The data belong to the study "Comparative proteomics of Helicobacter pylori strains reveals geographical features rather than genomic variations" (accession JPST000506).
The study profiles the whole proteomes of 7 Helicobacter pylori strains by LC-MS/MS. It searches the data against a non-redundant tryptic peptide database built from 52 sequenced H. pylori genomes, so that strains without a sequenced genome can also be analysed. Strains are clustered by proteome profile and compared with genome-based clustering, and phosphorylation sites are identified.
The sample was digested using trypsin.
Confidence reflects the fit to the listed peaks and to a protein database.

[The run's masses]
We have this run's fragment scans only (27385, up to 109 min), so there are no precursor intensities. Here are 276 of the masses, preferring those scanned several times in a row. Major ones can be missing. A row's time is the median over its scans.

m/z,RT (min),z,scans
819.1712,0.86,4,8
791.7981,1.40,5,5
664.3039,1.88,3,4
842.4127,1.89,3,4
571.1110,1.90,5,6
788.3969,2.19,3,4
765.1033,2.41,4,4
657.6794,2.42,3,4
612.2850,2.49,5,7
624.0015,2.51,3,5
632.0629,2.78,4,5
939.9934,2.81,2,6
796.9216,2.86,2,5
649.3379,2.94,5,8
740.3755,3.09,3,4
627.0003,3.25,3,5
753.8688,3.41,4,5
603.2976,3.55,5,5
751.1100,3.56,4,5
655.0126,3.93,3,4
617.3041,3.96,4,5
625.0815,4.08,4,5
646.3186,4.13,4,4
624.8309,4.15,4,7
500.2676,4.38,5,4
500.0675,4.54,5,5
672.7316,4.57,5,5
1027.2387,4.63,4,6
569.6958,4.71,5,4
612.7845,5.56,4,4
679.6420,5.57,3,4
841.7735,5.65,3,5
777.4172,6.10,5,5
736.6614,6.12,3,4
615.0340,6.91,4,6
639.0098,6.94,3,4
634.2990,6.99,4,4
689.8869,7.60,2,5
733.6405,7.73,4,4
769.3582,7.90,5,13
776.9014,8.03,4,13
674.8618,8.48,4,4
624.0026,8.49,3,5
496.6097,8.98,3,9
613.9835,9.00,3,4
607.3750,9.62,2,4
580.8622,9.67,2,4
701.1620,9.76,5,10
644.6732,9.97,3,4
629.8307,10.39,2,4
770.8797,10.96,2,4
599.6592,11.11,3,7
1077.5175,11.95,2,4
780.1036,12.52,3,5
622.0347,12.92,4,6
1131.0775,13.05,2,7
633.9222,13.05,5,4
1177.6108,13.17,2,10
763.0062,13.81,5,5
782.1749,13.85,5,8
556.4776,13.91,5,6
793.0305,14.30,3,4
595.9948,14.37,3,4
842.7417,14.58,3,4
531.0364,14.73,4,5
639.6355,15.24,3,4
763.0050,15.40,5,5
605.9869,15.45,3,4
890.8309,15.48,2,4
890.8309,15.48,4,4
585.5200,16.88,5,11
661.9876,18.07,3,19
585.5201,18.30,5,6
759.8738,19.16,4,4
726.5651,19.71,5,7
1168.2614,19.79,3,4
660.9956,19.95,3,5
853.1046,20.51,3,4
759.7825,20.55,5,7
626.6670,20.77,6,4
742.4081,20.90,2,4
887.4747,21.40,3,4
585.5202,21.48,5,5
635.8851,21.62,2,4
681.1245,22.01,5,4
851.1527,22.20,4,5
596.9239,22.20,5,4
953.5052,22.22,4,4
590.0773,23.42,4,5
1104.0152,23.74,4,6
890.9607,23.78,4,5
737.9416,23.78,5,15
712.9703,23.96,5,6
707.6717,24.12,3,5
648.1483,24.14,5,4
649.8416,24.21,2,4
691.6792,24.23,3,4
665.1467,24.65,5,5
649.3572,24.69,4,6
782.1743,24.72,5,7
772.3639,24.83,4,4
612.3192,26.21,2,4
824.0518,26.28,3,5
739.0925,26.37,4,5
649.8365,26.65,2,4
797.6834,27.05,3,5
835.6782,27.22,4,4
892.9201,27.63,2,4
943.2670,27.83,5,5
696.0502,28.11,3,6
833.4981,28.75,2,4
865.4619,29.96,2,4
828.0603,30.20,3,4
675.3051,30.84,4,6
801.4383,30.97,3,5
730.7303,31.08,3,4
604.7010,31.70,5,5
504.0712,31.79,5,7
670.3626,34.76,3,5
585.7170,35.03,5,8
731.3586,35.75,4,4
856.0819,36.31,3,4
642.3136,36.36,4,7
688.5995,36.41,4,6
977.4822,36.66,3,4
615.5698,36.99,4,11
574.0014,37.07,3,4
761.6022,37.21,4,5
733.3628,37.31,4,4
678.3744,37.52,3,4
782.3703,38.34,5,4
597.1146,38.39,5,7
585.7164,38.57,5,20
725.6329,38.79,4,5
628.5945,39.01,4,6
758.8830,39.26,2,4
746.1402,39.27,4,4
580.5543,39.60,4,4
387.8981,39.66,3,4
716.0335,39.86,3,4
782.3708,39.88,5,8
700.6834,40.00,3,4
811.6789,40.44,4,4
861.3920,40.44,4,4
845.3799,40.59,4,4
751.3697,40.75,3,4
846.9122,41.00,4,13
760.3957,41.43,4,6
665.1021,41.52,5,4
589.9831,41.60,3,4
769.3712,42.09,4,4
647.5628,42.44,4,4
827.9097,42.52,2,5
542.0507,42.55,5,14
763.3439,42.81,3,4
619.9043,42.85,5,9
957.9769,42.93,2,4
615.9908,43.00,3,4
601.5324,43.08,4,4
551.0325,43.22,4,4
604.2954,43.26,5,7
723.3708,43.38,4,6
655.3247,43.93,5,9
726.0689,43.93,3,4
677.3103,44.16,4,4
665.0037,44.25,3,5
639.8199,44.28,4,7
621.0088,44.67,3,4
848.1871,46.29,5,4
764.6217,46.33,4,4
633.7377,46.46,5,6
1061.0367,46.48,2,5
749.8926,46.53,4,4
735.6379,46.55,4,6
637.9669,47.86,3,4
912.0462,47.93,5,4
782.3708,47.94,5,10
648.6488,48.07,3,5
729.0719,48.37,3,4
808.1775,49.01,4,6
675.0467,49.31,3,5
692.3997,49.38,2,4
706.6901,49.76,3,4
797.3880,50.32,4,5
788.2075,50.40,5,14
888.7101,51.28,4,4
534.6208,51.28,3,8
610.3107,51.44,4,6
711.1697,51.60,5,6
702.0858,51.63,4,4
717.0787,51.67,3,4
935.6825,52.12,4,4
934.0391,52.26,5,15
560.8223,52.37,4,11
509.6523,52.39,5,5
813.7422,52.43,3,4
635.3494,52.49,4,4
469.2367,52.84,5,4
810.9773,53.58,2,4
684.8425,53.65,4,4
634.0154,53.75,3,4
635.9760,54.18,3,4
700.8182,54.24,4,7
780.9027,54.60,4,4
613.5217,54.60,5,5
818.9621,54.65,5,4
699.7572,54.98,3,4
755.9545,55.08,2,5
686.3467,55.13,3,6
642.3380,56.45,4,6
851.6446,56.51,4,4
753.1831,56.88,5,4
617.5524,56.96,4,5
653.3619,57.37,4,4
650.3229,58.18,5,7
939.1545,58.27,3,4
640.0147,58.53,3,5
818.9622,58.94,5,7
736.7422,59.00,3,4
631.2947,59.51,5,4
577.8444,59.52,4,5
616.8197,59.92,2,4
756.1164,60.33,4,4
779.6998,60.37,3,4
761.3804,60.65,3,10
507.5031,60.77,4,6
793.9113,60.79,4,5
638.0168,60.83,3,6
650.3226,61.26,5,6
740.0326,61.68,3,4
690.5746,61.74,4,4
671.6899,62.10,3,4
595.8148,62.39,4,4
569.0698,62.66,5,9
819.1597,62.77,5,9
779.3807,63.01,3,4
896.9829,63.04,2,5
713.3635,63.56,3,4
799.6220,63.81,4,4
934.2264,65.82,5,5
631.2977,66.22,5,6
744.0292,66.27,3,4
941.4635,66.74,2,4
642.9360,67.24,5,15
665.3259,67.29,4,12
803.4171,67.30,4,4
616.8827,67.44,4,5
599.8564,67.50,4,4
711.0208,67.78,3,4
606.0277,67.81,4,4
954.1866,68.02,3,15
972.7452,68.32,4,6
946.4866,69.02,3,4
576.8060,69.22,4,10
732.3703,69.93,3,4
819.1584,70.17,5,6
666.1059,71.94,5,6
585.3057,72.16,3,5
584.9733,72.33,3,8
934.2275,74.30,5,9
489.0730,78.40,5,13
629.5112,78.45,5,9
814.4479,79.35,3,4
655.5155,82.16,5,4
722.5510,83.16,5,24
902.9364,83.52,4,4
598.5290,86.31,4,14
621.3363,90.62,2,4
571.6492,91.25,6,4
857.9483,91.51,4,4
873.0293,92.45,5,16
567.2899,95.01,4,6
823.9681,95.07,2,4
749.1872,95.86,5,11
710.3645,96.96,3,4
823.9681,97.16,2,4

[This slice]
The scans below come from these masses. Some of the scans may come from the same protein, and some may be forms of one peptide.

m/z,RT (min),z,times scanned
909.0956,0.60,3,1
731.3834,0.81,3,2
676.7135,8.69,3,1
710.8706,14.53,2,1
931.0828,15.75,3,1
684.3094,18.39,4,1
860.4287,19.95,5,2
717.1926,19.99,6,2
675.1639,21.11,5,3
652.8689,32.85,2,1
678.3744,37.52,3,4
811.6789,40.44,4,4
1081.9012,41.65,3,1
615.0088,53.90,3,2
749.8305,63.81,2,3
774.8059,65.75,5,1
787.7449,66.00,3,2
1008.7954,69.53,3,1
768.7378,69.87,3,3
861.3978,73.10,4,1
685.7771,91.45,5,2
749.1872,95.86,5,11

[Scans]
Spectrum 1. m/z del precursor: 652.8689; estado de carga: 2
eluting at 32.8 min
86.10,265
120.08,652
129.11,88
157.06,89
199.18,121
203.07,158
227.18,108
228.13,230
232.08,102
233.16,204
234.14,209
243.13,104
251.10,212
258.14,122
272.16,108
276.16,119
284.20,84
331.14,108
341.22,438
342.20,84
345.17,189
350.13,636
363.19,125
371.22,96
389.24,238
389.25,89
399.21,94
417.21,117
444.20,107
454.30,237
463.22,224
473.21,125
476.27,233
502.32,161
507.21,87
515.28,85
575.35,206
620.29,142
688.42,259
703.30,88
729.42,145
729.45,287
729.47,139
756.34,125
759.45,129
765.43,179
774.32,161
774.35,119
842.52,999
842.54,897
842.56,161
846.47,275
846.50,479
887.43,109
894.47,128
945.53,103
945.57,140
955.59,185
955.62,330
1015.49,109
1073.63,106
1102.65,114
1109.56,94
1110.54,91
Candidate sequences: {"SDFILNLLLEK": "99%"}
Protein: Copper-transporting ATPase (F7218_02945, A0A7K1NZH7)
Marked peaks: y2 = 276.16, y3 = 389.24, y4 = 502.32, y6 = 729.45, y7 = 842.54, y8 = 955.62, b2 = 203.07, b3 = 350.13, b4 = 463.22, y2-H2O = 258.14, y3-H2O = 371.22, int ILN = 341.22, imm(F) = 120.08
Another precursor seems to contribute: DYDLLLIGASESNLLYR [z=3] - b4 = 507.21, b5 = 620.29, y6 = 765.43, y7 = 894.47, y10 = 1109.56

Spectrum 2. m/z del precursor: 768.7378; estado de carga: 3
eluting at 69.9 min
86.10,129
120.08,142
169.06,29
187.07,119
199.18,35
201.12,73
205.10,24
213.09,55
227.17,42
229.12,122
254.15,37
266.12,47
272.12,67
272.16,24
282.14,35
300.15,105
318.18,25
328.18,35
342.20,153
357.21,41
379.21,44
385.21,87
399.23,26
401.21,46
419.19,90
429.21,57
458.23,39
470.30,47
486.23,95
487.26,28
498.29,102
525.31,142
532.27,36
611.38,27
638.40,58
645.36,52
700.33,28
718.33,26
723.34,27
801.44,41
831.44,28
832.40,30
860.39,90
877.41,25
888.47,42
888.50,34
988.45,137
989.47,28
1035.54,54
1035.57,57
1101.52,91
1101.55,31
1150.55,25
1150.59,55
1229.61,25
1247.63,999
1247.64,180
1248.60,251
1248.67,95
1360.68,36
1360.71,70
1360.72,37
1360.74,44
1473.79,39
Candidate sequences: {"EGLFGVDILIPDFSYLHQIK": "99%"}
Protein: Ribonuclease J (rnj, Q9ZJI6)
Marked peaks: y4 = 525.31, y5 = 638.40, y7 = 888.50, y8 = 1035.57, y9 = 1150.59, y10 = 1247.64, y11 = 1360.72, y12 = 1473.79, b2 = 187.07, b3 = 300.15, b7 = 718.33, b8 = 831.44, y10-H2O = 1229.61, b2-H2O = 169.06, b3-H2O = 282.14, b4-H2O = 429.21, b5-H2O = 486.23, b7-H2O = 700.33, a3 = 272.16, int GVD = 272.12, int GLF = 318.18, int VDI = 328.18, int DIL = 342.20, int LHQ = 379.21, int GVDI = 385.21, int FGVD = 419.19, imm(F) = 120.08

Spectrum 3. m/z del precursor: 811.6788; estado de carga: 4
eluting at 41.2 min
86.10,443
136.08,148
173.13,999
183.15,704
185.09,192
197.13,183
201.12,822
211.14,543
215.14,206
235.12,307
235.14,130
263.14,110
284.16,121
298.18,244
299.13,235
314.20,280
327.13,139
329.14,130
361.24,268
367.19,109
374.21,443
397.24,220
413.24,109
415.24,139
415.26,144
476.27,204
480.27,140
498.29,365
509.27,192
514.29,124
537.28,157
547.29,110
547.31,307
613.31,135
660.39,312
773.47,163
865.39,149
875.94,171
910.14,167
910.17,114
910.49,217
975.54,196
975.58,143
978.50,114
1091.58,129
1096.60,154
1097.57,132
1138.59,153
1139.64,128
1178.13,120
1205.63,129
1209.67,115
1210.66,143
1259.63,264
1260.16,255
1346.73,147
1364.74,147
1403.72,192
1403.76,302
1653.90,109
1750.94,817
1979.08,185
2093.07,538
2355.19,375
Candidate sequences: {"SLITTPIYYVNDIPHIGHAYTTLIADTLK": "99%"}
Protein: Methionine--tRNA ligase (metG, P56127)
Marked peaks: y4 = 476.27, y5 = 547.31, y6 = 660.39, y7 = 773.47, y9 = 975.58, y11 = 1209.67, y12 = 1346.73, y13 = 1403.76, y15 = 1653.90, y16 = 1750.94, y18 = 1979.08, y19 = 2093.07, y20 2+ = 1096.60, y21 2+ = 1178.13, y22 2+ = 1259.63, y24 2+ = 1364.74, y24 3+ = 910.14, b2 = 201.12, b3 = 314.20, b4 = 415.26, b4-H2O = 397.24, b5-H2O = 498.29, a2 = 173.13, int PI-CO = 183.15, int PI = 211.14, int PIY = 374.21, int ITTP = 413.24, int PIYY = 537.28, imm(Y) = 136.08

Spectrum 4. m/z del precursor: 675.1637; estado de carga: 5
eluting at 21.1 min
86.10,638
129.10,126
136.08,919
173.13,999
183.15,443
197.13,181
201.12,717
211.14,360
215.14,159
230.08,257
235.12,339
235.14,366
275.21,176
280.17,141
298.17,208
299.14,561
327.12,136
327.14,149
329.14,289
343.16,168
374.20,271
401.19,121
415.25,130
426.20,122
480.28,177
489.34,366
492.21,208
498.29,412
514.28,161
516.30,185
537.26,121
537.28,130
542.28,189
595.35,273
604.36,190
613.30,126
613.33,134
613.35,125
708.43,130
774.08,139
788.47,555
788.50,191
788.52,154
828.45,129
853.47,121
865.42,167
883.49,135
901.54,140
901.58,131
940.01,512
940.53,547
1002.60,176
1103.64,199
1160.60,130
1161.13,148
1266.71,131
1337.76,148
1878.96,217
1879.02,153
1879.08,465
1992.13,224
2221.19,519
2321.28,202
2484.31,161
Against scan 3, the neutral mass is about 128.10 Da heavier. Shared peaks include scan 3's b2 and b4. Moved by the same mass: scan 3's y4 to 604.36 (y5 here), y6 to 788.50 (y7 here), y7 to 901.58 (y8 here), y11 to 1337.76 (y12 here), y16 to 1879.02 (y17 here).
Candidate sequences: {"SLITTPIYYVNDIPHIGHAYTTLIADTLKK": "99%"}
Protein: Methionine--tRNA ligase (metG, P56127)
Marked peaks: y2 = 275.21, y4 = 489.34, y5 = 604.36, y7 = 788.50, y8 = 901.58, y9 = 1002.60, y10 = 1103.64, y11 = 1266.71, y12 = 1337.76, y17 = 1879.02, y17 2+ = 940.01, y18 = 1992.13, y20 = 2221.19, y21 3+ = 774.08, y22 3+ = 828.45, b2 = 201.12, b4 = 415.25, b5 = 516.30, b6 = 613.35, b5-H2O = 498.29, b6-H2O = 595.35, b7-H2O = 708.43, a2 = 173.13, int PI-CO = 183.15, int IT-H2O = 197.13, int PI = 211.14, int IT = 215.14, int ND = 230.08, int PH = 235.12, int VND = 329.14, int NDI = 343.16, int PIY = 374.20, int YYV = 426.20, int YVND = 492.21, int PHIGH = 542.28, imm(Y) = 136.08

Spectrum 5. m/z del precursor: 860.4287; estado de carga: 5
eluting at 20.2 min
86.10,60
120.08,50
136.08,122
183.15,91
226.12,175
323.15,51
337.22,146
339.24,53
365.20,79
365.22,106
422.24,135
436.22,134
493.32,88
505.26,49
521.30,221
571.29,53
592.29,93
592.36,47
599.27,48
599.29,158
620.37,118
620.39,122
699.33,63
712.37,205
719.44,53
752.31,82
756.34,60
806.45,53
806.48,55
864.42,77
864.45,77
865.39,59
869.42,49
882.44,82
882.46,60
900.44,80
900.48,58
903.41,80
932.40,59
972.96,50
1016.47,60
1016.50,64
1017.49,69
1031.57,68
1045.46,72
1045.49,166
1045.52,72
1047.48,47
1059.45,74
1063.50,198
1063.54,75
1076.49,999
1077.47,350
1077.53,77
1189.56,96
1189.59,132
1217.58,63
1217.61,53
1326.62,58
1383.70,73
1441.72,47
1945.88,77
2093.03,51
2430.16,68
Candidate sequences: {"IGGHAYLSTYPGPIGVVVSPQLFGLNNYGHIPNLC(+57.02)SLC(+57.02)GR": "90%"}
Protein: Iron-sulfur cluster-binding protein (DD776_01115, A0A438W3E0)
Marked peaks: y4 = 505.26, y5 = 592.29, y6 = 752.31, y7 = 865.39, y9 = 1076.49, y10 = 1189.59, y11 = 1326.62, y17 2+ = 972.96, y21 = 2430.16, y39 2+ = 2093.03, b5 = 436.22, b6 = 599.29, b7 = 712.37, b9 = 900.44, b10 = 1063.50, b12 = 1217.58, y9-NH3 = 1059.45, b9-H2O = 882.44, b10-H2O = 1045.52, b18-H2O 2+ = 882.46, int PGPIGV = 521.30, imm(F) = 120.08, imm(Y) = 136.08

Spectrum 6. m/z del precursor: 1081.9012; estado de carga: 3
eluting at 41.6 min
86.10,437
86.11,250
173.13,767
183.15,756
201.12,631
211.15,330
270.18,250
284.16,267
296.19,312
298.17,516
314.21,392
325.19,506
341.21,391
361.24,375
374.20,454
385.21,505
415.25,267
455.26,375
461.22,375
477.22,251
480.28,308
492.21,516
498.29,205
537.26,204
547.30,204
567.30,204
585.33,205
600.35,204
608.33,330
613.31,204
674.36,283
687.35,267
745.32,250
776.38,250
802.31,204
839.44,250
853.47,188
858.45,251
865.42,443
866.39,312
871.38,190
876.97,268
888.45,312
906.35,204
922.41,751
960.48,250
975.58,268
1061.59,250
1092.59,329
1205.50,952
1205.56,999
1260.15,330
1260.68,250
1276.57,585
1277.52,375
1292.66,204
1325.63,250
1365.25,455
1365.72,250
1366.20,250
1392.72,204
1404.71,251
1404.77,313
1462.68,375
The same neutral mass as scan 3, at another charge and at about the same time. Recurring here: scan 3's b2, b3, b4 and y9.
Candidate sequences: {"SLITTPIYYVNDIPHIGHAYTTLIADTLK": "90%"}
Protein: Methionine--tRNA ligase (metG, P56127)
Marked peaks: y3 = 361.24, y5 = 547.30, y9 = 975.58, b2 = 201.12, b3 = 314.21, b4 = 415.25, b23 2+ = 1292.66, b3-H2O = 296.19, b5-H2O = 498.29, a2 = 173.13, imm(L/I) = 86.10

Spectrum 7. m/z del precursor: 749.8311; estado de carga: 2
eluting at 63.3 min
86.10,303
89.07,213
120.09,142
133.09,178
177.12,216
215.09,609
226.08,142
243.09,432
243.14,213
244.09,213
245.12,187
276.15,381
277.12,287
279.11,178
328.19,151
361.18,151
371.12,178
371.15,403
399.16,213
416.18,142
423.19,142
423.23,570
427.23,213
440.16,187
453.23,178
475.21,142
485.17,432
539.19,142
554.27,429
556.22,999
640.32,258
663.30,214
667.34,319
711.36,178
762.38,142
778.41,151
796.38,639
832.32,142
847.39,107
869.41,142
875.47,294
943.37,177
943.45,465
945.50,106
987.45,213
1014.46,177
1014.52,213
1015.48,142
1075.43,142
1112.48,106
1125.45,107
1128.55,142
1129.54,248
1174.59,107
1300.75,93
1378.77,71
Candidate sequences: {"C(+57.02)VQ(-17.03)NAFEIMFEK": "60%", "C(+57.02)VQN(-17.03)AFEIMFEK": "10%"}
Same sequence; the site is what is uncertain.
Protein: Methionine--tRNA ligase (metG, P56127), if the peptide is right
Marked peaks for the first candidate: y2 = 276.15, y3 = 423.23, y4 = 554.27, y5 = 667.34, y6 = 796.38, y7 = 943.45, y9 = 1128.55, b3 = 371.15, b4 = 485.17, b5 = 556.22, b7 = 832.32, b5-NH3 = 539.19

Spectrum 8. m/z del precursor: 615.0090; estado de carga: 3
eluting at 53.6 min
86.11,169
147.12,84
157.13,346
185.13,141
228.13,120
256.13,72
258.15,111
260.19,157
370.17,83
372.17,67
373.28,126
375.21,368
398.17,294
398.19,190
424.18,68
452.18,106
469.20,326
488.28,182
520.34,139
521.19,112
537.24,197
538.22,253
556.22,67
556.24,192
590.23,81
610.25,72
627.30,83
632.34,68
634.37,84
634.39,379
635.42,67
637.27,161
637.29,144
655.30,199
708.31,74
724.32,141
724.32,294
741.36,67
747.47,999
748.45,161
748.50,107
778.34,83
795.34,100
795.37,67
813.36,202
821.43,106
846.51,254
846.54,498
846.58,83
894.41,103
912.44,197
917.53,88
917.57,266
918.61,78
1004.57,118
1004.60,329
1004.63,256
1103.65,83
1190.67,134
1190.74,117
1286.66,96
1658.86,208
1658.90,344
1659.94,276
Candidate sequences: {"AIPGNEASVSAVLNFLIK": "99%"}
Protein: Ribonuclease J (rnj, Q9ZJI6)
Marked peaks: y2 = 260.19, y3 = 373.28, y4 = 520.34, y5 = 634.39, y6 = 747.47, y7 = 846.54, y8 = 917.57, y9 = 1004.60, y11 = 1190.74, y16 = 1658.90, b2 = 185.13, y16-NH3 2+ = 821.43, a2 = 157.13, int PGNEA = 469.20, int LNFL = 488.28

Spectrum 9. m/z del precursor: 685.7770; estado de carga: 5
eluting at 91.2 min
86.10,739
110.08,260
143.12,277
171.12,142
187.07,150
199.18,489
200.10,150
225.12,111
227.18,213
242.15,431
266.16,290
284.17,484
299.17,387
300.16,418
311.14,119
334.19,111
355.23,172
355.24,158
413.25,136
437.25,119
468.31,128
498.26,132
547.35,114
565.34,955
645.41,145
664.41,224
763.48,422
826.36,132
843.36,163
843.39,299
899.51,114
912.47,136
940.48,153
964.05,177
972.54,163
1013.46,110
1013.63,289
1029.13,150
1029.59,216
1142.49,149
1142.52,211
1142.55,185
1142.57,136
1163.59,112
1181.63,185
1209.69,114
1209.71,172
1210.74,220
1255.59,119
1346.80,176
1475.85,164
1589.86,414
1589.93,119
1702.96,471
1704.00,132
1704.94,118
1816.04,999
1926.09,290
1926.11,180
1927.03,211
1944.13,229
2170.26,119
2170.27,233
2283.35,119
Candidate sequences: {"GIQAQETDLGELIIQLINEHPVHIVVPAIHK": "99%"}
Protein: Iron-sulfur cluster-binding protein (DD776_01115, A0A438W3E0)
Marked peaks: y2 = 284.17, y5 = 565.34, y6 = 664.41, y7 = 763.48, y9 = 1013.63, y12 = 1346.80, y13 = 1475.85, y14 = 1589.86, y15 = 1702.96, y16 = 1816.04, y17 = 1944.13, y19 = 2170.27, y20 = 2283.35, b2 = 171.12, b3 = 299.17, b5 = 498.26, b8 = 843.39, b11 = 1142.55, y2-H2O = 266.16, y16-H2O 2+ = 899.51, y17-H2O = 1926.11, y17-NH3 2+ = 964.05, b8-NH3 = 826.36, b16-H2O = 1704.94, a2 = 143.12, int GE = 187.07, int QA = 200.10, int IQ = 242.15, int LGE = 300.16, int HPV = 334.19, int PVHIVV = 645.41

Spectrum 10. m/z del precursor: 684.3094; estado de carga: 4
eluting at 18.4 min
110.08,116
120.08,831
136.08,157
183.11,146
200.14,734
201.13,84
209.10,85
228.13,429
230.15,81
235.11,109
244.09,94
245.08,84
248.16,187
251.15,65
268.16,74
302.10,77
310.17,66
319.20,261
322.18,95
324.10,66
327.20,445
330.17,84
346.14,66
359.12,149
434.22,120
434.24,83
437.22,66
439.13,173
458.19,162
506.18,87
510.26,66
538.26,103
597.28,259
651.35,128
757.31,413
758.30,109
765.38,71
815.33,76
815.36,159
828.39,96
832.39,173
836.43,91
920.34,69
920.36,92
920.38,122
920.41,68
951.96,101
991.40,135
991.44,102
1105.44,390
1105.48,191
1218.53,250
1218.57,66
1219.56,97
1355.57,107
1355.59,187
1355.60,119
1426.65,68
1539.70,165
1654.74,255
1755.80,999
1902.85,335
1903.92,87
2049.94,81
Candidate sequences: {"NLVGGEDFFTDLAHLNAYC(+57.02)YDATK": "99%"}
Protein: Glycolate oxidase subunit GlcD (B0X56_02965, A0ABD6QXW4)
Marked peaks: y2 = 248.16, y3 = 319.20, y4 = 434.22, y5 = 597.28, y6 = 757.31, y7 = 920.38, y8 = 991.44, y9 = 1105.48, y10 = 1218.53, y11 = 1355.60, y12 = 1426.65, y13 = 1539.70, y14 = 1654.74, y15 = 1755.80, y16 = 1902.85, y16 2+ = 951.96, y17 = 2049.94, b2 = 228.13, b3 = 327.20, b8 = 832.39, y2-H2O = 230.15, y4-NH3 2+ = 209.10, b3-NH3 = 310.17, b8-NH3 = 815.36, a2 = 200.14, int AY = 235.11, int GGE = 244.09, int ED = 245.08, int GED = 302.10, int TDL = 330.17, int GGED = 359.12, int C(+57.02)YD = 439.13, imm(F) = 120.08, imm(Y) = 136.08

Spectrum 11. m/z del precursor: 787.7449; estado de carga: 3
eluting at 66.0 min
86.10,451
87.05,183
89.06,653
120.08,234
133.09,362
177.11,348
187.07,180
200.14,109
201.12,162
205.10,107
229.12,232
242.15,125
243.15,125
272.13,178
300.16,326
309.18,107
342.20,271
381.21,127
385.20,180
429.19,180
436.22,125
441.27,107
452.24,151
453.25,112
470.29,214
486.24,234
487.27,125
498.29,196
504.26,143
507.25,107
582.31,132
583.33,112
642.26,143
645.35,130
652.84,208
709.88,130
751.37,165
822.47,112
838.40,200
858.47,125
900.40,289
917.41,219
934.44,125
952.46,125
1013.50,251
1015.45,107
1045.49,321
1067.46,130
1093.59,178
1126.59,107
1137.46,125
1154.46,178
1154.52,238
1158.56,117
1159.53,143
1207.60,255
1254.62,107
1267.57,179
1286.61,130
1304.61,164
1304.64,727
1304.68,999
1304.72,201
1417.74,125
Candidate sequences: {"EGLFGVDILIPDFSYLH(+57.02)QIK": "30%"}
Protein: Ribonuclease J (rnj, Q9ZJI6), if the peptide is right
Marked peaks: y6 = 858.47, y9 = 1207.60, y10 = 1304.68, y10 2+ = 652.84, y11 = 1417.74, y13 2+ = 822.47, b2 = 187.07, b3 = 300.16, b5 = 504.26, b5-H2O = 486.24, imm(F) = 120.08

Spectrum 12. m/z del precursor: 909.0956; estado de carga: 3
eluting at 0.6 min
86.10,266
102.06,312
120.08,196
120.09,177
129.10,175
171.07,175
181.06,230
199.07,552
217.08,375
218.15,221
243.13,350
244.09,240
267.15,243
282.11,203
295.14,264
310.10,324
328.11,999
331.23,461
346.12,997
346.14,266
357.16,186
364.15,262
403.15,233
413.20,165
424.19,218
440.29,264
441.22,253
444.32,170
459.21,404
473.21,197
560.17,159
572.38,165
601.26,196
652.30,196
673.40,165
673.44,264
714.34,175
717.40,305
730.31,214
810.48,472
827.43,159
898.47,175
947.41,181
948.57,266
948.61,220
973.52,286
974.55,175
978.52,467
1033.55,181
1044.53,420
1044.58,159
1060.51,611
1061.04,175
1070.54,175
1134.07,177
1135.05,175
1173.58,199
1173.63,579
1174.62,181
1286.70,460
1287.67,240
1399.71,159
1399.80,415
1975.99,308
Candidate sequences: {"ESEIFGSNS(+27.99)MSELLEAYHTQILAK": "30%", "ESEIFGSNSMS(+27.99)ELLEAYHTQILAK": "30%", "ESEIFGS(+27.99)NSMSELLEAYHTQILAK": "25%"}
Same sequence; the site is what is uncertain.
Protein: Iron-sulfur cluster carrier protein (mrp, O24999)
Marked peaks for the first candidate: y2 = 218.15, y3 = 331.23, y4 = 444.32, y5 = 572.38, y6 = 673.44, y7 = 810.48, y9 = 1044.58, y10 = 1173.63, y11 = 1286.70, y12 = 1399.80, y17 = 1975.99, y19 2+ = 1060.51, y20 2+ = 1134.07, b2 = 217.08, b3 = 346.12, b4 = 459.21, y1-H2O = 129.10, b2-H2O = 199.07, b3-H2O = 328.11, int EAY-H2O = 346.14, int EAY = 364.15, int AYHT = 473.21, imm(F) = 120.08

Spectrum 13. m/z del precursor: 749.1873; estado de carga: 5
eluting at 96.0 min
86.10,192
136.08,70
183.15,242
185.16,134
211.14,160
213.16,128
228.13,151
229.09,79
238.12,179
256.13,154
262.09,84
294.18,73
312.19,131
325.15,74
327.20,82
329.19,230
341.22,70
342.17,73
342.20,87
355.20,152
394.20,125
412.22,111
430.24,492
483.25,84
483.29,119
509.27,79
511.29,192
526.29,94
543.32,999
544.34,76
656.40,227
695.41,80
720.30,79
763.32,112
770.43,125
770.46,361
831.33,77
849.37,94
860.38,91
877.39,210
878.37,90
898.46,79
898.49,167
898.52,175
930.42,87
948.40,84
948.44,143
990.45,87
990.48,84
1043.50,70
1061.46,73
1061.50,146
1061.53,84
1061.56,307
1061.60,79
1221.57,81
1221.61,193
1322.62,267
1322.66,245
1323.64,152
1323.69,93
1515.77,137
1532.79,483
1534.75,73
Candidate sequences: {"LVESFDDAAILNNLLAPSAVGVPITC(+57.02)YQNIITGPR": "90%"}
Protein: Iron-sulfur cluster-binding protein (DD776_01115, A0A438W3E0)
Marked peaks: y3 = 329.19, y4 = 430.24, y5 = 543.32, y6 = 656.40, y7 = 770.46, y8 = 898.52, y9 = 1061.56, y10 = 1221.61, y11 = 1322.66, y13 = 1532.79, b2 = 213.16, b3 = 342.20, b8 = 877.39, b9 = 948.44, b10 = 1061.53, b14 = 1515.77, y5-NH3 = 526.29, b9-H2O = 930.42, b10-H2O = 1043.50, a2 = 185.16, int PI-CO = 183.15, int PI = 211.14, int LN = 228.13, int NN = 229.09, int APS-H2O = 238.12, int APS = 256.13, int TC(+57.02) = 262.09, int PIT = 312.19, int AVGV = 327.20, int ILN = 341.22, int PSAV = 355.20, int PSAVG = 412.22, int PSAVGV = 511.29, imm(Y) = 136.08

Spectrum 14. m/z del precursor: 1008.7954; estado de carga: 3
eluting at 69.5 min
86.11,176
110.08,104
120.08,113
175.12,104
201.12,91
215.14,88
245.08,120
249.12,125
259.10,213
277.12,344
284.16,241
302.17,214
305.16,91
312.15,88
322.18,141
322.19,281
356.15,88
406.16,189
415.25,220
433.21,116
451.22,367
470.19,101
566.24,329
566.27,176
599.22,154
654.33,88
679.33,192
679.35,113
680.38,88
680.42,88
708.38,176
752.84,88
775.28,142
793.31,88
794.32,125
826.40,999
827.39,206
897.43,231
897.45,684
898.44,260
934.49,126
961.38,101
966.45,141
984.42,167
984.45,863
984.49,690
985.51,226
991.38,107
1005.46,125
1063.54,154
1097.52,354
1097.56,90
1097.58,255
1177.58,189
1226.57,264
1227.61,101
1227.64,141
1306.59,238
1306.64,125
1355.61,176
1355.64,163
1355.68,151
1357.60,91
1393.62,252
Candidate sequences: {"STIIVGHPEENESEFEELSAFLDEFR": "99%"}
Protein: Ribosomal protein uS12 methylthiotransferase RimO (rimO, Q9ZLA9)
Marked peaks: y1 = 175.12, y2 = 322.19, y3 = 451.22, y5 = 679.35, y6 = 826.40, y7 = 897.45, y8 = 984.49, y9 = 1097.56, y11 = 1355.64, b3 = 302.17, b4 = 415.25, b9 = 934.49, b10 = 1063.54, b11 = 1177.58, b12 = 1306.64, y2-NH3 = 305.16, y3-H2O = 433.21, y8-H2O = 966.45, b3-H2O = 284.16, b14-H2O 2+ = 752.84, int LS = 201.12, int TI = 215.14, int EF = 277.12, int EFE = 406.16, int PEEN = 470.19, imm(F) = 120.08

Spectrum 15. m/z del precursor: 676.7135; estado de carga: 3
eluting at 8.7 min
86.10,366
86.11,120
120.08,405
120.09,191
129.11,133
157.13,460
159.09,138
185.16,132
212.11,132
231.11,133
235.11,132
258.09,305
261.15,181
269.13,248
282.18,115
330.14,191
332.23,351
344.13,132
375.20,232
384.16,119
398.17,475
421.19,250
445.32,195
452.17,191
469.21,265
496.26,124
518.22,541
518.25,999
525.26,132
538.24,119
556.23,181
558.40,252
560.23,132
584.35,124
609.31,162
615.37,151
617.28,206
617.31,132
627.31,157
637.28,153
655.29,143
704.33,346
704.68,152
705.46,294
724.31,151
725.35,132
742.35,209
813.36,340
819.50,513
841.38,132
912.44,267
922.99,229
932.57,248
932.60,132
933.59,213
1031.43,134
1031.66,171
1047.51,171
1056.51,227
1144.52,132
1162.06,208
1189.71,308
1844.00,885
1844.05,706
Compared with scan 8, the neutral mass is about 185.11 Da heavier. Moved by the same mass: that scan's y2 to 445.32 (y3 here), y3 to 558.40 (y4 here), y4 to 705.46 (y5 here), y5 to 819.50 (y6 here), y6 to 932.60 (y7 here).
Candidate sequences: {"AIPGNEASVSAVLNFLIK(+57.02)K": "70%"}
Protein: Ribonuclease J (rnj, Q9ZJI6), if the peptide is right
Marked peaks: y2 = 332.23, y3 = 445.32, y4 = 558.40, y5 = 705.46, y6 = 819.50, y7 = 932.60, y8 = 1031.66, y10 = 1189.71, y17 = 1844.05, b3 = 282.18, a2 = 157.13, int PGN = 269.13, int LNF = 375.20, imm(F) = 120.08

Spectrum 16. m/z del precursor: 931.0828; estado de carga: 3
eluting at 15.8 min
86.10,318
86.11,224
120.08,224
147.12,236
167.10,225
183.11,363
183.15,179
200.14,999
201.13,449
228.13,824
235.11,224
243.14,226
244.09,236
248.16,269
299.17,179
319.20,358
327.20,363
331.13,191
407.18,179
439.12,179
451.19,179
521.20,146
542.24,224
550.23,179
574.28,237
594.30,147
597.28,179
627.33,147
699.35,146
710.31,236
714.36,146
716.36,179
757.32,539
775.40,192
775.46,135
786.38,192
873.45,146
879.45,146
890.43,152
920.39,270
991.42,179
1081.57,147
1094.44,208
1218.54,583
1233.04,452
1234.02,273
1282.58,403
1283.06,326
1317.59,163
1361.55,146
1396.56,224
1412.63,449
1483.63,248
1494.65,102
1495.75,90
Candidate sequences: {"NLVGGEDFFTDLAH(+57.02)LNAYC(+57.02)YDATK": "35%"}
Protein: Glycolate oxidase subunit GlcD (B0X56_02965, A0ABD6QXW4), if the peptide is right
Marked peaks: y2 = 248.16, y3 = 319.20, y5 = 597.28, y6 = 757.32, y7 = 920.39, y8 = 991.42, y10 = 1218.54, y11 = 1412.63, y21 2+ = 1233.04, y22 2+ = 1282.58, b2 = 228.13, b3 = 327.20, a2 = 200.14, int AY = 235.11, int GGE = 244.09, int LNA = 299.17, imm(L/I) = 86.10, imm(F) = 120.08

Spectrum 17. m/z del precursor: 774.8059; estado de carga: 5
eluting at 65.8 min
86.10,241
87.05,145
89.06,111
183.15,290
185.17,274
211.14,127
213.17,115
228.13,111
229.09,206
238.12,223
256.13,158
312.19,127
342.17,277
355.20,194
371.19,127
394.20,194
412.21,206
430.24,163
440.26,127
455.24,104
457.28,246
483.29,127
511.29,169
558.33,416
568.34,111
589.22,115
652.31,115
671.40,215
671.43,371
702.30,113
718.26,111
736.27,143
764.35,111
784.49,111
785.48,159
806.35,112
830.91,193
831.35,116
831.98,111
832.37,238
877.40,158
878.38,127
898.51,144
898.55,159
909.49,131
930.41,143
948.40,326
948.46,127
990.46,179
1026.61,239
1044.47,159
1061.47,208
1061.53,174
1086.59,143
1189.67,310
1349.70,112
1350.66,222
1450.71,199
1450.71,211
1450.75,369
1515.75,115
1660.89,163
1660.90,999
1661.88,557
Against scan 13, this peptide measures about 128.09 Da heavier. Recurring here: that scan's b8, b10 and b14. Moved by the same mass: that scan's y3 to 457.28 (y4 here), y4 to 558.33 (y5 here), y5 to 671.43 (y6 here), y7 to 898.55 (y8 here), y8 to 1026.61 (y9 here).
Candidate sequences: {"LVESFDDAAILNNLLAPSAVGVPITC(+57.02)YQNIITGPRK": "90%"}
Protein: Iron-sulfur cluster-binding protein (DD776_01115, A0A438W3E0)
Marked peaks: y4 = 457.28, y5 = 558.33, y6 = 671.43, y8 = 898.55, y9 = 1026.61, y10 = 1189.67, y11 = 1349.70, y12 = 1450.75, y14 = 1660.89, b7 = 806.35, b8 = 877.40, b10 = 1061.53, b14 = 1515.75, y4-NH3 = 440.26, b9-H2O = 930.41, a2 = 185.17, int AVG = 228.13, int APS-H2O = 238.12, int APS = 256.13, int PIT = 312.19, int PSAV = 355.20, int PSAVGV = 511.29

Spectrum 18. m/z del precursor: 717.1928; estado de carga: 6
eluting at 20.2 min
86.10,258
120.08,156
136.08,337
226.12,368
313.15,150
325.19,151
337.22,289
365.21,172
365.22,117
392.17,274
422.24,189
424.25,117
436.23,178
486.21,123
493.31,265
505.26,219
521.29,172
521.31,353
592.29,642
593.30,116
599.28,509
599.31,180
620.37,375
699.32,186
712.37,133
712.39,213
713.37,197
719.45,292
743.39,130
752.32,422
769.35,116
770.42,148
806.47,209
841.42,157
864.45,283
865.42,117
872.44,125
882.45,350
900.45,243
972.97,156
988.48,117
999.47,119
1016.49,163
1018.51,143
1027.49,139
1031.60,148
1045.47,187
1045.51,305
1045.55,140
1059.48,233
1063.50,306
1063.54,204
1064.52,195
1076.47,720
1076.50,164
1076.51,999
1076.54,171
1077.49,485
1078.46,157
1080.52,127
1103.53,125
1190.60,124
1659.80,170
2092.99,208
The same neutral mass as scan 5, at another charge and at about the same time. Recurring here: scan 5's b6, b7, b9, y4, y5, y6, y9 and y17 2+.
Candidate sequences: {"IGGHAYLSTYPGPIGVVVSPQLFGLNNYGHIPNLC(+57.02)SLC(+57.02)GR": "90%"}
Protein: Iron-sulfur cluster-binding protein (DD776_01115, A0A438W3E0)
Marked peaks: y3 = 392.17, y4 = 505.26, y5 = 592.29, y6 = 752.32, y9 = 1076.50, y17 2+ = 972.97, b5 = 436.23, b6 = 599.28, b7 = 712.37, b9 = 900.45, y9-NH3 = 1059.48, b9-H2O = 882.45, b10-H2O = 1045.51, int SPQ = 313.15, int IPN = 325.19, int PGPI = 365.22, int PGPIG = 422.24, int PGPIGV = 521.31

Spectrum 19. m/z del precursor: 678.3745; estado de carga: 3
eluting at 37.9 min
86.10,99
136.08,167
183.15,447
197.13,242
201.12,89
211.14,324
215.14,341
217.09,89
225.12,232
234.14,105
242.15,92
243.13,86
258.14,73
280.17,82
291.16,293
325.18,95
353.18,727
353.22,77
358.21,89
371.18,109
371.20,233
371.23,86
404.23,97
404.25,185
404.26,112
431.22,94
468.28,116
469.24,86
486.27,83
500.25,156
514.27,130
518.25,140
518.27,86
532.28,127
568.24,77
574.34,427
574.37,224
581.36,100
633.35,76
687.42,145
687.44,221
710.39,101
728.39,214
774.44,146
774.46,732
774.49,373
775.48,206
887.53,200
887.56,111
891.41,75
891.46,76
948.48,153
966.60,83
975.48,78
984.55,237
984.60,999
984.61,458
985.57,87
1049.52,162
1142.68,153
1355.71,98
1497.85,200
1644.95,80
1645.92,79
Candidate sequences: {"ELQFPLYGTPLSLGLIGSK": "99%"}
Protein: Ribonuclease J (rnj, Q9ZJI6)
Marked peaks: y2 = 234.14, y3 = 291.16, y4 = 404.25, y6 = 574.34, y7 = 687.44, y8 = 774.46, y9 = 887.56, y10 = 984.61, y12 = 1142.68, b2 = 243.13, b3 = 371.20, b4 = 518.25, b6 = 728.39, b7 = 891.46, b8 = 948.48, b9 = 1049.52, y10-H2O = 966.60, y15-H2O = 1497.85, y16-H2O = 1644.95, y16-NH3 = 1645.92, b2-H2O = 225.12, b3-H2O = 353.18, b4-H2O = 500.25, b6-H2O = 710.39, a2 = 215.14, int PL-CO = 183.15, int LS = 201.12, int PL = 211.14, int LQ = 242.15, int FPL = 358.21, int LSLG = 371.23, int LQFP = 486.27, int PLSLGL = 581.36, imm(Y) = 136.08

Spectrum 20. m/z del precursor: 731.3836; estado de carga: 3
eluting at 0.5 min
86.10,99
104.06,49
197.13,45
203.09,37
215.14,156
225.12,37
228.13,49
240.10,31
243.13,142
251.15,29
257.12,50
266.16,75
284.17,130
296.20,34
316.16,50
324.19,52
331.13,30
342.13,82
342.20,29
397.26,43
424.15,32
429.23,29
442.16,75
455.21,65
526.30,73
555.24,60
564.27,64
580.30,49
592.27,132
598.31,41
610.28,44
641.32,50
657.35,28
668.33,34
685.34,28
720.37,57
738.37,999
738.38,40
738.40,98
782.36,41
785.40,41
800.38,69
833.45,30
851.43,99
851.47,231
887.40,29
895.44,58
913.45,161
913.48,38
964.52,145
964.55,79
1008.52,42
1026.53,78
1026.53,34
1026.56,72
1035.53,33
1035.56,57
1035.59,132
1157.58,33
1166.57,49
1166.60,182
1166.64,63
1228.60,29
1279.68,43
Candidate sequences: {"ELVQQSDLIMALLPDELHK": "99%"}
Protein: a variant or close relative of Ketol-acid reductoisomerase (NADP(+)) (ilvC, O25097)
Marked peaks: y2 = 284.17, y3 = 397.26, y4 = 526.30, y5 = 641.32, y6 = 738.38, y7 = 851.47, y8 = 964.55, y9 = 1035.59, y10 = 1166.64, b2 = 243.13, b3 = 342.20, b5 = 598.31, b6 = 685.34, b7 = 800.38, b8 = 913.45, b9 = 1026.56, b10 = 1157.58, b11 = 1228.60, y2-H2O = 266.16, y6-H2O = 720.37, y7-H2O = 833.45, b2-H2O = 225.12, b3-H2O = 324.19, b5-H2O = 580.30, b6-NH3 = 668.33, b7-H2O = 782.36, b8-H2O = 895.44, b9-H2O = 1008.52, a2 = 215.14, a6 = 657.35, int MA = 203.09, int VQ = 228.13, int QQ = 257.12, int PDE = 342.13, int SDLI = 429.23, int PDELH = 592.27, imm(L/I) = 86.10, imm(M) = 104.06

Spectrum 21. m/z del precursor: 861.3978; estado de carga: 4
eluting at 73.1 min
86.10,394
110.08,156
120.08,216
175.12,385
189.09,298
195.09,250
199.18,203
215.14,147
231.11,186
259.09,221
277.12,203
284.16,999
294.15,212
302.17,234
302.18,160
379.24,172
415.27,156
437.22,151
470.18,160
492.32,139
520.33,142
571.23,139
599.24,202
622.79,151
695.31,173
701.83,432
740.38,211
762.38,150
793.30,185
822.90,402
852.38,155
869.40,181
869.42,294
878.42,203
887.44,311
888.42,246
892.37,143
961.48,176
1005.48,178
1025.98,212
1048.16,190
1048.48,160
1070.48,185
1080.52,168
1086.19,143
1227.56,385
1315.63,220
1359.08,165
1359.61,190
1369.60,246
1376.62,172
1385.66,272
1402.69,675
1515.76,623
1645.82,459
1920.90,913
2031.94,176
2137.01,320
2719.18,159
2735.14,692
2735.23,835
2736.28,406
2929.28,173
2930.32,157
Against scan 14, this peptide measures about 418.20 Da heavier. Shared peaks include scan 14's b3 and y1. Moved by the same mass: that scan's y2 to 740.38 (y5 here), y3 to 869.42 (y6 here), y7 to 1315.63 (y10 here), y8 to 1402.69 (y11 here), y9 to 1515.76 (y12 here).
Candidate sequences: {"STIIVGHPEENESEFEELSAFLDEFRFDR": "99%"}
Protein: Ribosomal protein uS12 methylthiotransferase RimO (rimO, Q9ZLA9)
Marked peaks: y1 = 175.12, y3 = 437.22, y5 = 740.38, y6 = 869.42, y10 = 1315.63, y11 = 1402.69, y11 2+ = 701.83, y12 = 1515.76, y13 2+ = 822.90, y14 2+ = 887.44, y15 = 1920.90, y17 = 2137.01, y22 = 2735.23, y24 = 2929.28, b2 = 189.09, b3 = 302.17, y8-NH3 = 1080.52, y9-NH3 = 1227.56, y11-NH3 = 1385.66, y14-H2O 2+ = 878.42, y16-H2O = 2031.94, y22-H2O 2+ = 1359.08, y22-NH3 2+ = 1359.61, b3-H2O = 284.16, b13-NH3 = 1376.62, int GH = 195.09, int TI = 215.14, imm(F) = 120.08

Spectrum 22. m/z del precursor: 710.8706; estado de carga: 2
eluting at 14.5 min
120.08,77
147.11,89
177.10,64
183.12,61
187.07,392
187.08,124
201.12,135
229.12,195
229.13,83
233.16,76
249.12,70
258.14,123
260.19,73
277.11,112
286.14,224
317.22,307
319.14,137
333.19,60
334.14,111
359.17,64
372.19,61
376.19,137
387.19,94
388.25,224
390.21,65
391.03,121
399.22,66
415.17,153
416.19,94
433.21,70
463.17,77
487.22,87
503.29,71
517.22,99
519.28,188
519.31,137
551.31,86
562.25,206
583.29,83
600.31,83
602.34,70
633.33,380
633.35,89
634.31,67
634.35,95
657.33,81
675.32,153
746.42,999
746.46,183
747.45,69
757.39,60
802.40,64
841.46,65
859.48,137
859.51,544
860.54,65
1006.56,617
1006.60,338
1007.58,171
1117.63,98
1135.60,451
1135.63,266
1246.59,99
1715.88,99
Candidate sequences: {"GEVEFILNMAGLK": "99%"}
Protein: Helix-turn-helix domain-containing protein (C2R72_04895, A0A2T6VHI6)
Marked peaks: y1 = 147.11, y2 = 260.19, y3 = 317.22, y4 = 388.25, y6 = 633.33, y7 = 746.42, y8 = 859.51, y9 = 1006.56, y10 = 1135.63, b2 = 187.07, b3 = 286.14, b5 = 562.25, b6 = 675.32, b6-H2O = 657.33, a3 = 258.14, int EV = 229.12, int EF = 277.11, int LNM = 359.17, int EFIL = 503.29, imm(F) = 120.08

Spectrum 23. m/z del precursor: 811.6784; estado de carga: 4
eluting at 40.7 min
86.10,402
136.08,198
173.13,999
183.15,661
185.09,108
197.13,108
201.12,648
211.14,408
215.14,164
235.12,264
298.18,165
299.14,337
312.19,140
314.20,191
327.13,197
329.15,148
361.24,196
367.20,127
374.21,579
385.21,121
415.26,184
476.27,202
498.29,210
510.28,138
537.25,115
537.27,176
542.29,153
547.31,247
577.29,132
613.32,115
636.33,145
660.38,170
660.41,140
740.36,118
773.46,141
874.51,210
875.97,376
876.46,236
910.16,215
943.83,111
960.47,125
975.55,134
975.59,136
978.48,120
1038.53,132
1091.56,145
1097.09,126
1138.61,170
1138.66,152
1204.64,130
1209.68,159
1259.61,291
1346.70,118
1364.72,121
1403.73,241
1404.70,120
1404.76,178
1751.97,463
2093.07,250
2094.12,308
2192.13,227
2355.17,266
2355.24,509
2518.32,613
Same precursor as scan 3. The peaks in common include scan 3's y5, y6, y9, y11, y13, y19, y24 2+ and y24 3+.
Candidate sequences: {"SLITTPIYYVNDIPHIGHAYTTLIADTLK": "99%"}
Protein: Methionine--tRNA ligase (metG, P56127)
Marked peaks: y3 = 361.24, y4 = 476.27, y5 = 547.31, y6 = 660.38, y8 = 874.51, y9 = 975.59, y10 = 1138.66, y11 = 1209.68, y13 = 1403.73, y16 2+ = 875.97, y19 = 2093.07, y20 = 2192.13, y21 = 2355.24, y22 = 2518.32, y24 2+ = 1364.72, y24 3+ = 910.16, y25 3+ = 943.83, b2 = 201.12, b3 = 314.20, b4 = 415.26, y19-NH3 2+ = 1038.53, b5-H2O = 498.29, a2 = 173.13, int PI-CO = 183.15, int PI = 211.14, int IT = 215.14, int PH = 235.12, int YY-CO = 299.14, int TPI = 312.19, int YY = 327.13, int VND = 329.15, int PIY = 374.21, int PIYY = 537.27, int PHIGHA = 613.32, imm(Y) = 136.08

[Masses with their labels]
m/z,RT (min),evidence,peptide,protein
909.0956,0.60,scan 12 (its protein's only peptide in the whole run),ESEIFGSNS(+27.99)MSELLEAYHTQILAK (site uncertain),mrp (rests on one peptide)
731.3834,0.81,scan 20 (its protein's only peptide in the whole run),ELVQQSDLIMALLPDELHK,a variant or close relative of ilvC (rests on one peptide)
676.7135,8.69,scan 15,AIPGNEASVSAVLNFLIK(+57.02)K (uncertain),"rnj, if the peptide is right"
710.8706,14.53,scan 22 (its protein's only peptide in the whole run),GEVEFILNMAGLK,Helix-turn-helix domain-containing protein (A0A2T6VHI6) (rests on one peptide)
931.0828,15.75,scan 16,NLVGGEDFFTDLAH(+57.02)LNAYC(+57.02)YDATK (only a guess),"Glycolate oxidase subunit GlcD (A0ABD6QXW4), if the peptide is right"
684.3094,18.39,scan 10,NLVGGEDFFTDLAHLNAYC(+57.02)YDATK,Glycolate oxidase subunit GlcD (A0ABD6QXW4)
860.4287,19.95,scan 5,IGGHAYLSTYPGPIGVVVSPQLFGLNNYGHIPNLC(+57.02)SLC(+57.02)GR,Iron-sulfur cluster-binding protein (A0A438W3E0)
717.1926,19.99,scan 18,IGGHAYLSTYPGPIGVVVSPQLFGLNNYGHIPNLC(+57.02)SLC(+57.02)GR,Iron-sulfur cluster-binding protein (A0A438W3E0)
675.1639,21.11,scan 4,SLITTPIYYVNDIPHIGHAYTTLIADTLKK,metG
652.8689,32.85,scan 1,SDFILNLLLEK,Copper-transporting ATPase (A0A7K1NZH7)
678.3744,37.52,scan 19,ELQFPLYGTPLSLGLIGSK,rnj
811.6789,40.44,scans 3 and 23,SLITTPIYYVNDIPHIGHAYTTLIADTLK,metG
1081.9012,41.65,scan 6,SLITTPIYYVNDIPHIGHAYTTLIADTLK,metG
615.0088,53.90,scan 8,AIPGNEASVSAVLNFLIK,rnj
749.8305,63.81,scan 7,C(+57.02)VQ(-17.03)NAFEIMFEK (uncertain),"metG, if the peptide is right"
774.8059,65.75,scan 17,LVESFDDAAILNNLLAPSAVGVPITC(+57.02)YQNIITGPRK,Iron-sulfur cluster-binding protein (A0A438W3E0)
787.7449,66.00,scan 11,EGLFGVDILIPDFSYLH(+57.02)QIK (only a guess),"rnj, if the peptide is right"
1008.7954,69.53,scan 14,STIIVGHPEENESEFEELSAFLDEFR,rimO
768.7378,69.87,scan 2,EGLFGVDILIPDFSYLHQIK,rnj
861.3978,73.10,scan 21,STIIVGHPEENESEFEELSAFLDEFRFDR,rimO
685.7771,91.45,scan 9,GIQAQETDLGELIIQLINEHPVHIVVPAIHK,Iron-sulfur cluster-binding protein (A0A438W3E0)
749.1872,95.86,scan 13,LVESFDDAAILNNLLAPSAVGVPITC(+57.02)YQNIITGPR,Iron-sulfur cluster-binding protein (A0A438W3E0)

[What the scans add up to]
- Scans 2, 8 and 19: 3 peptides of Ribonuclease J (rnj, Q9ZJI6). These scans cover residues 180-199, 224-242 and 470-487 of its 692 residues. Scans 11 and 15 may belong here too.
- Scans 3, 4, 6 and 23: 2 peptides of Methionine--tRNA ligase (metG, P56127). These scans cover residues 4-33 of its 650 residues. Scan 7 may belong here too.
- Scans 5, 9, 13, 17 and 18: 4 peptides of Iron-sulfur cluster-binding protein (DD776_01115, A0A438W3E0). These scans cover residues 131-161, 245-280 and 330-369 of its 481 residues.
- Scans 14 and 21: 2 peptides of Ribosomal protein uS12 methylthiotransferase RimO (rimO, Q9ZLA9). These scans cover residues 295-323 of its 439 residues.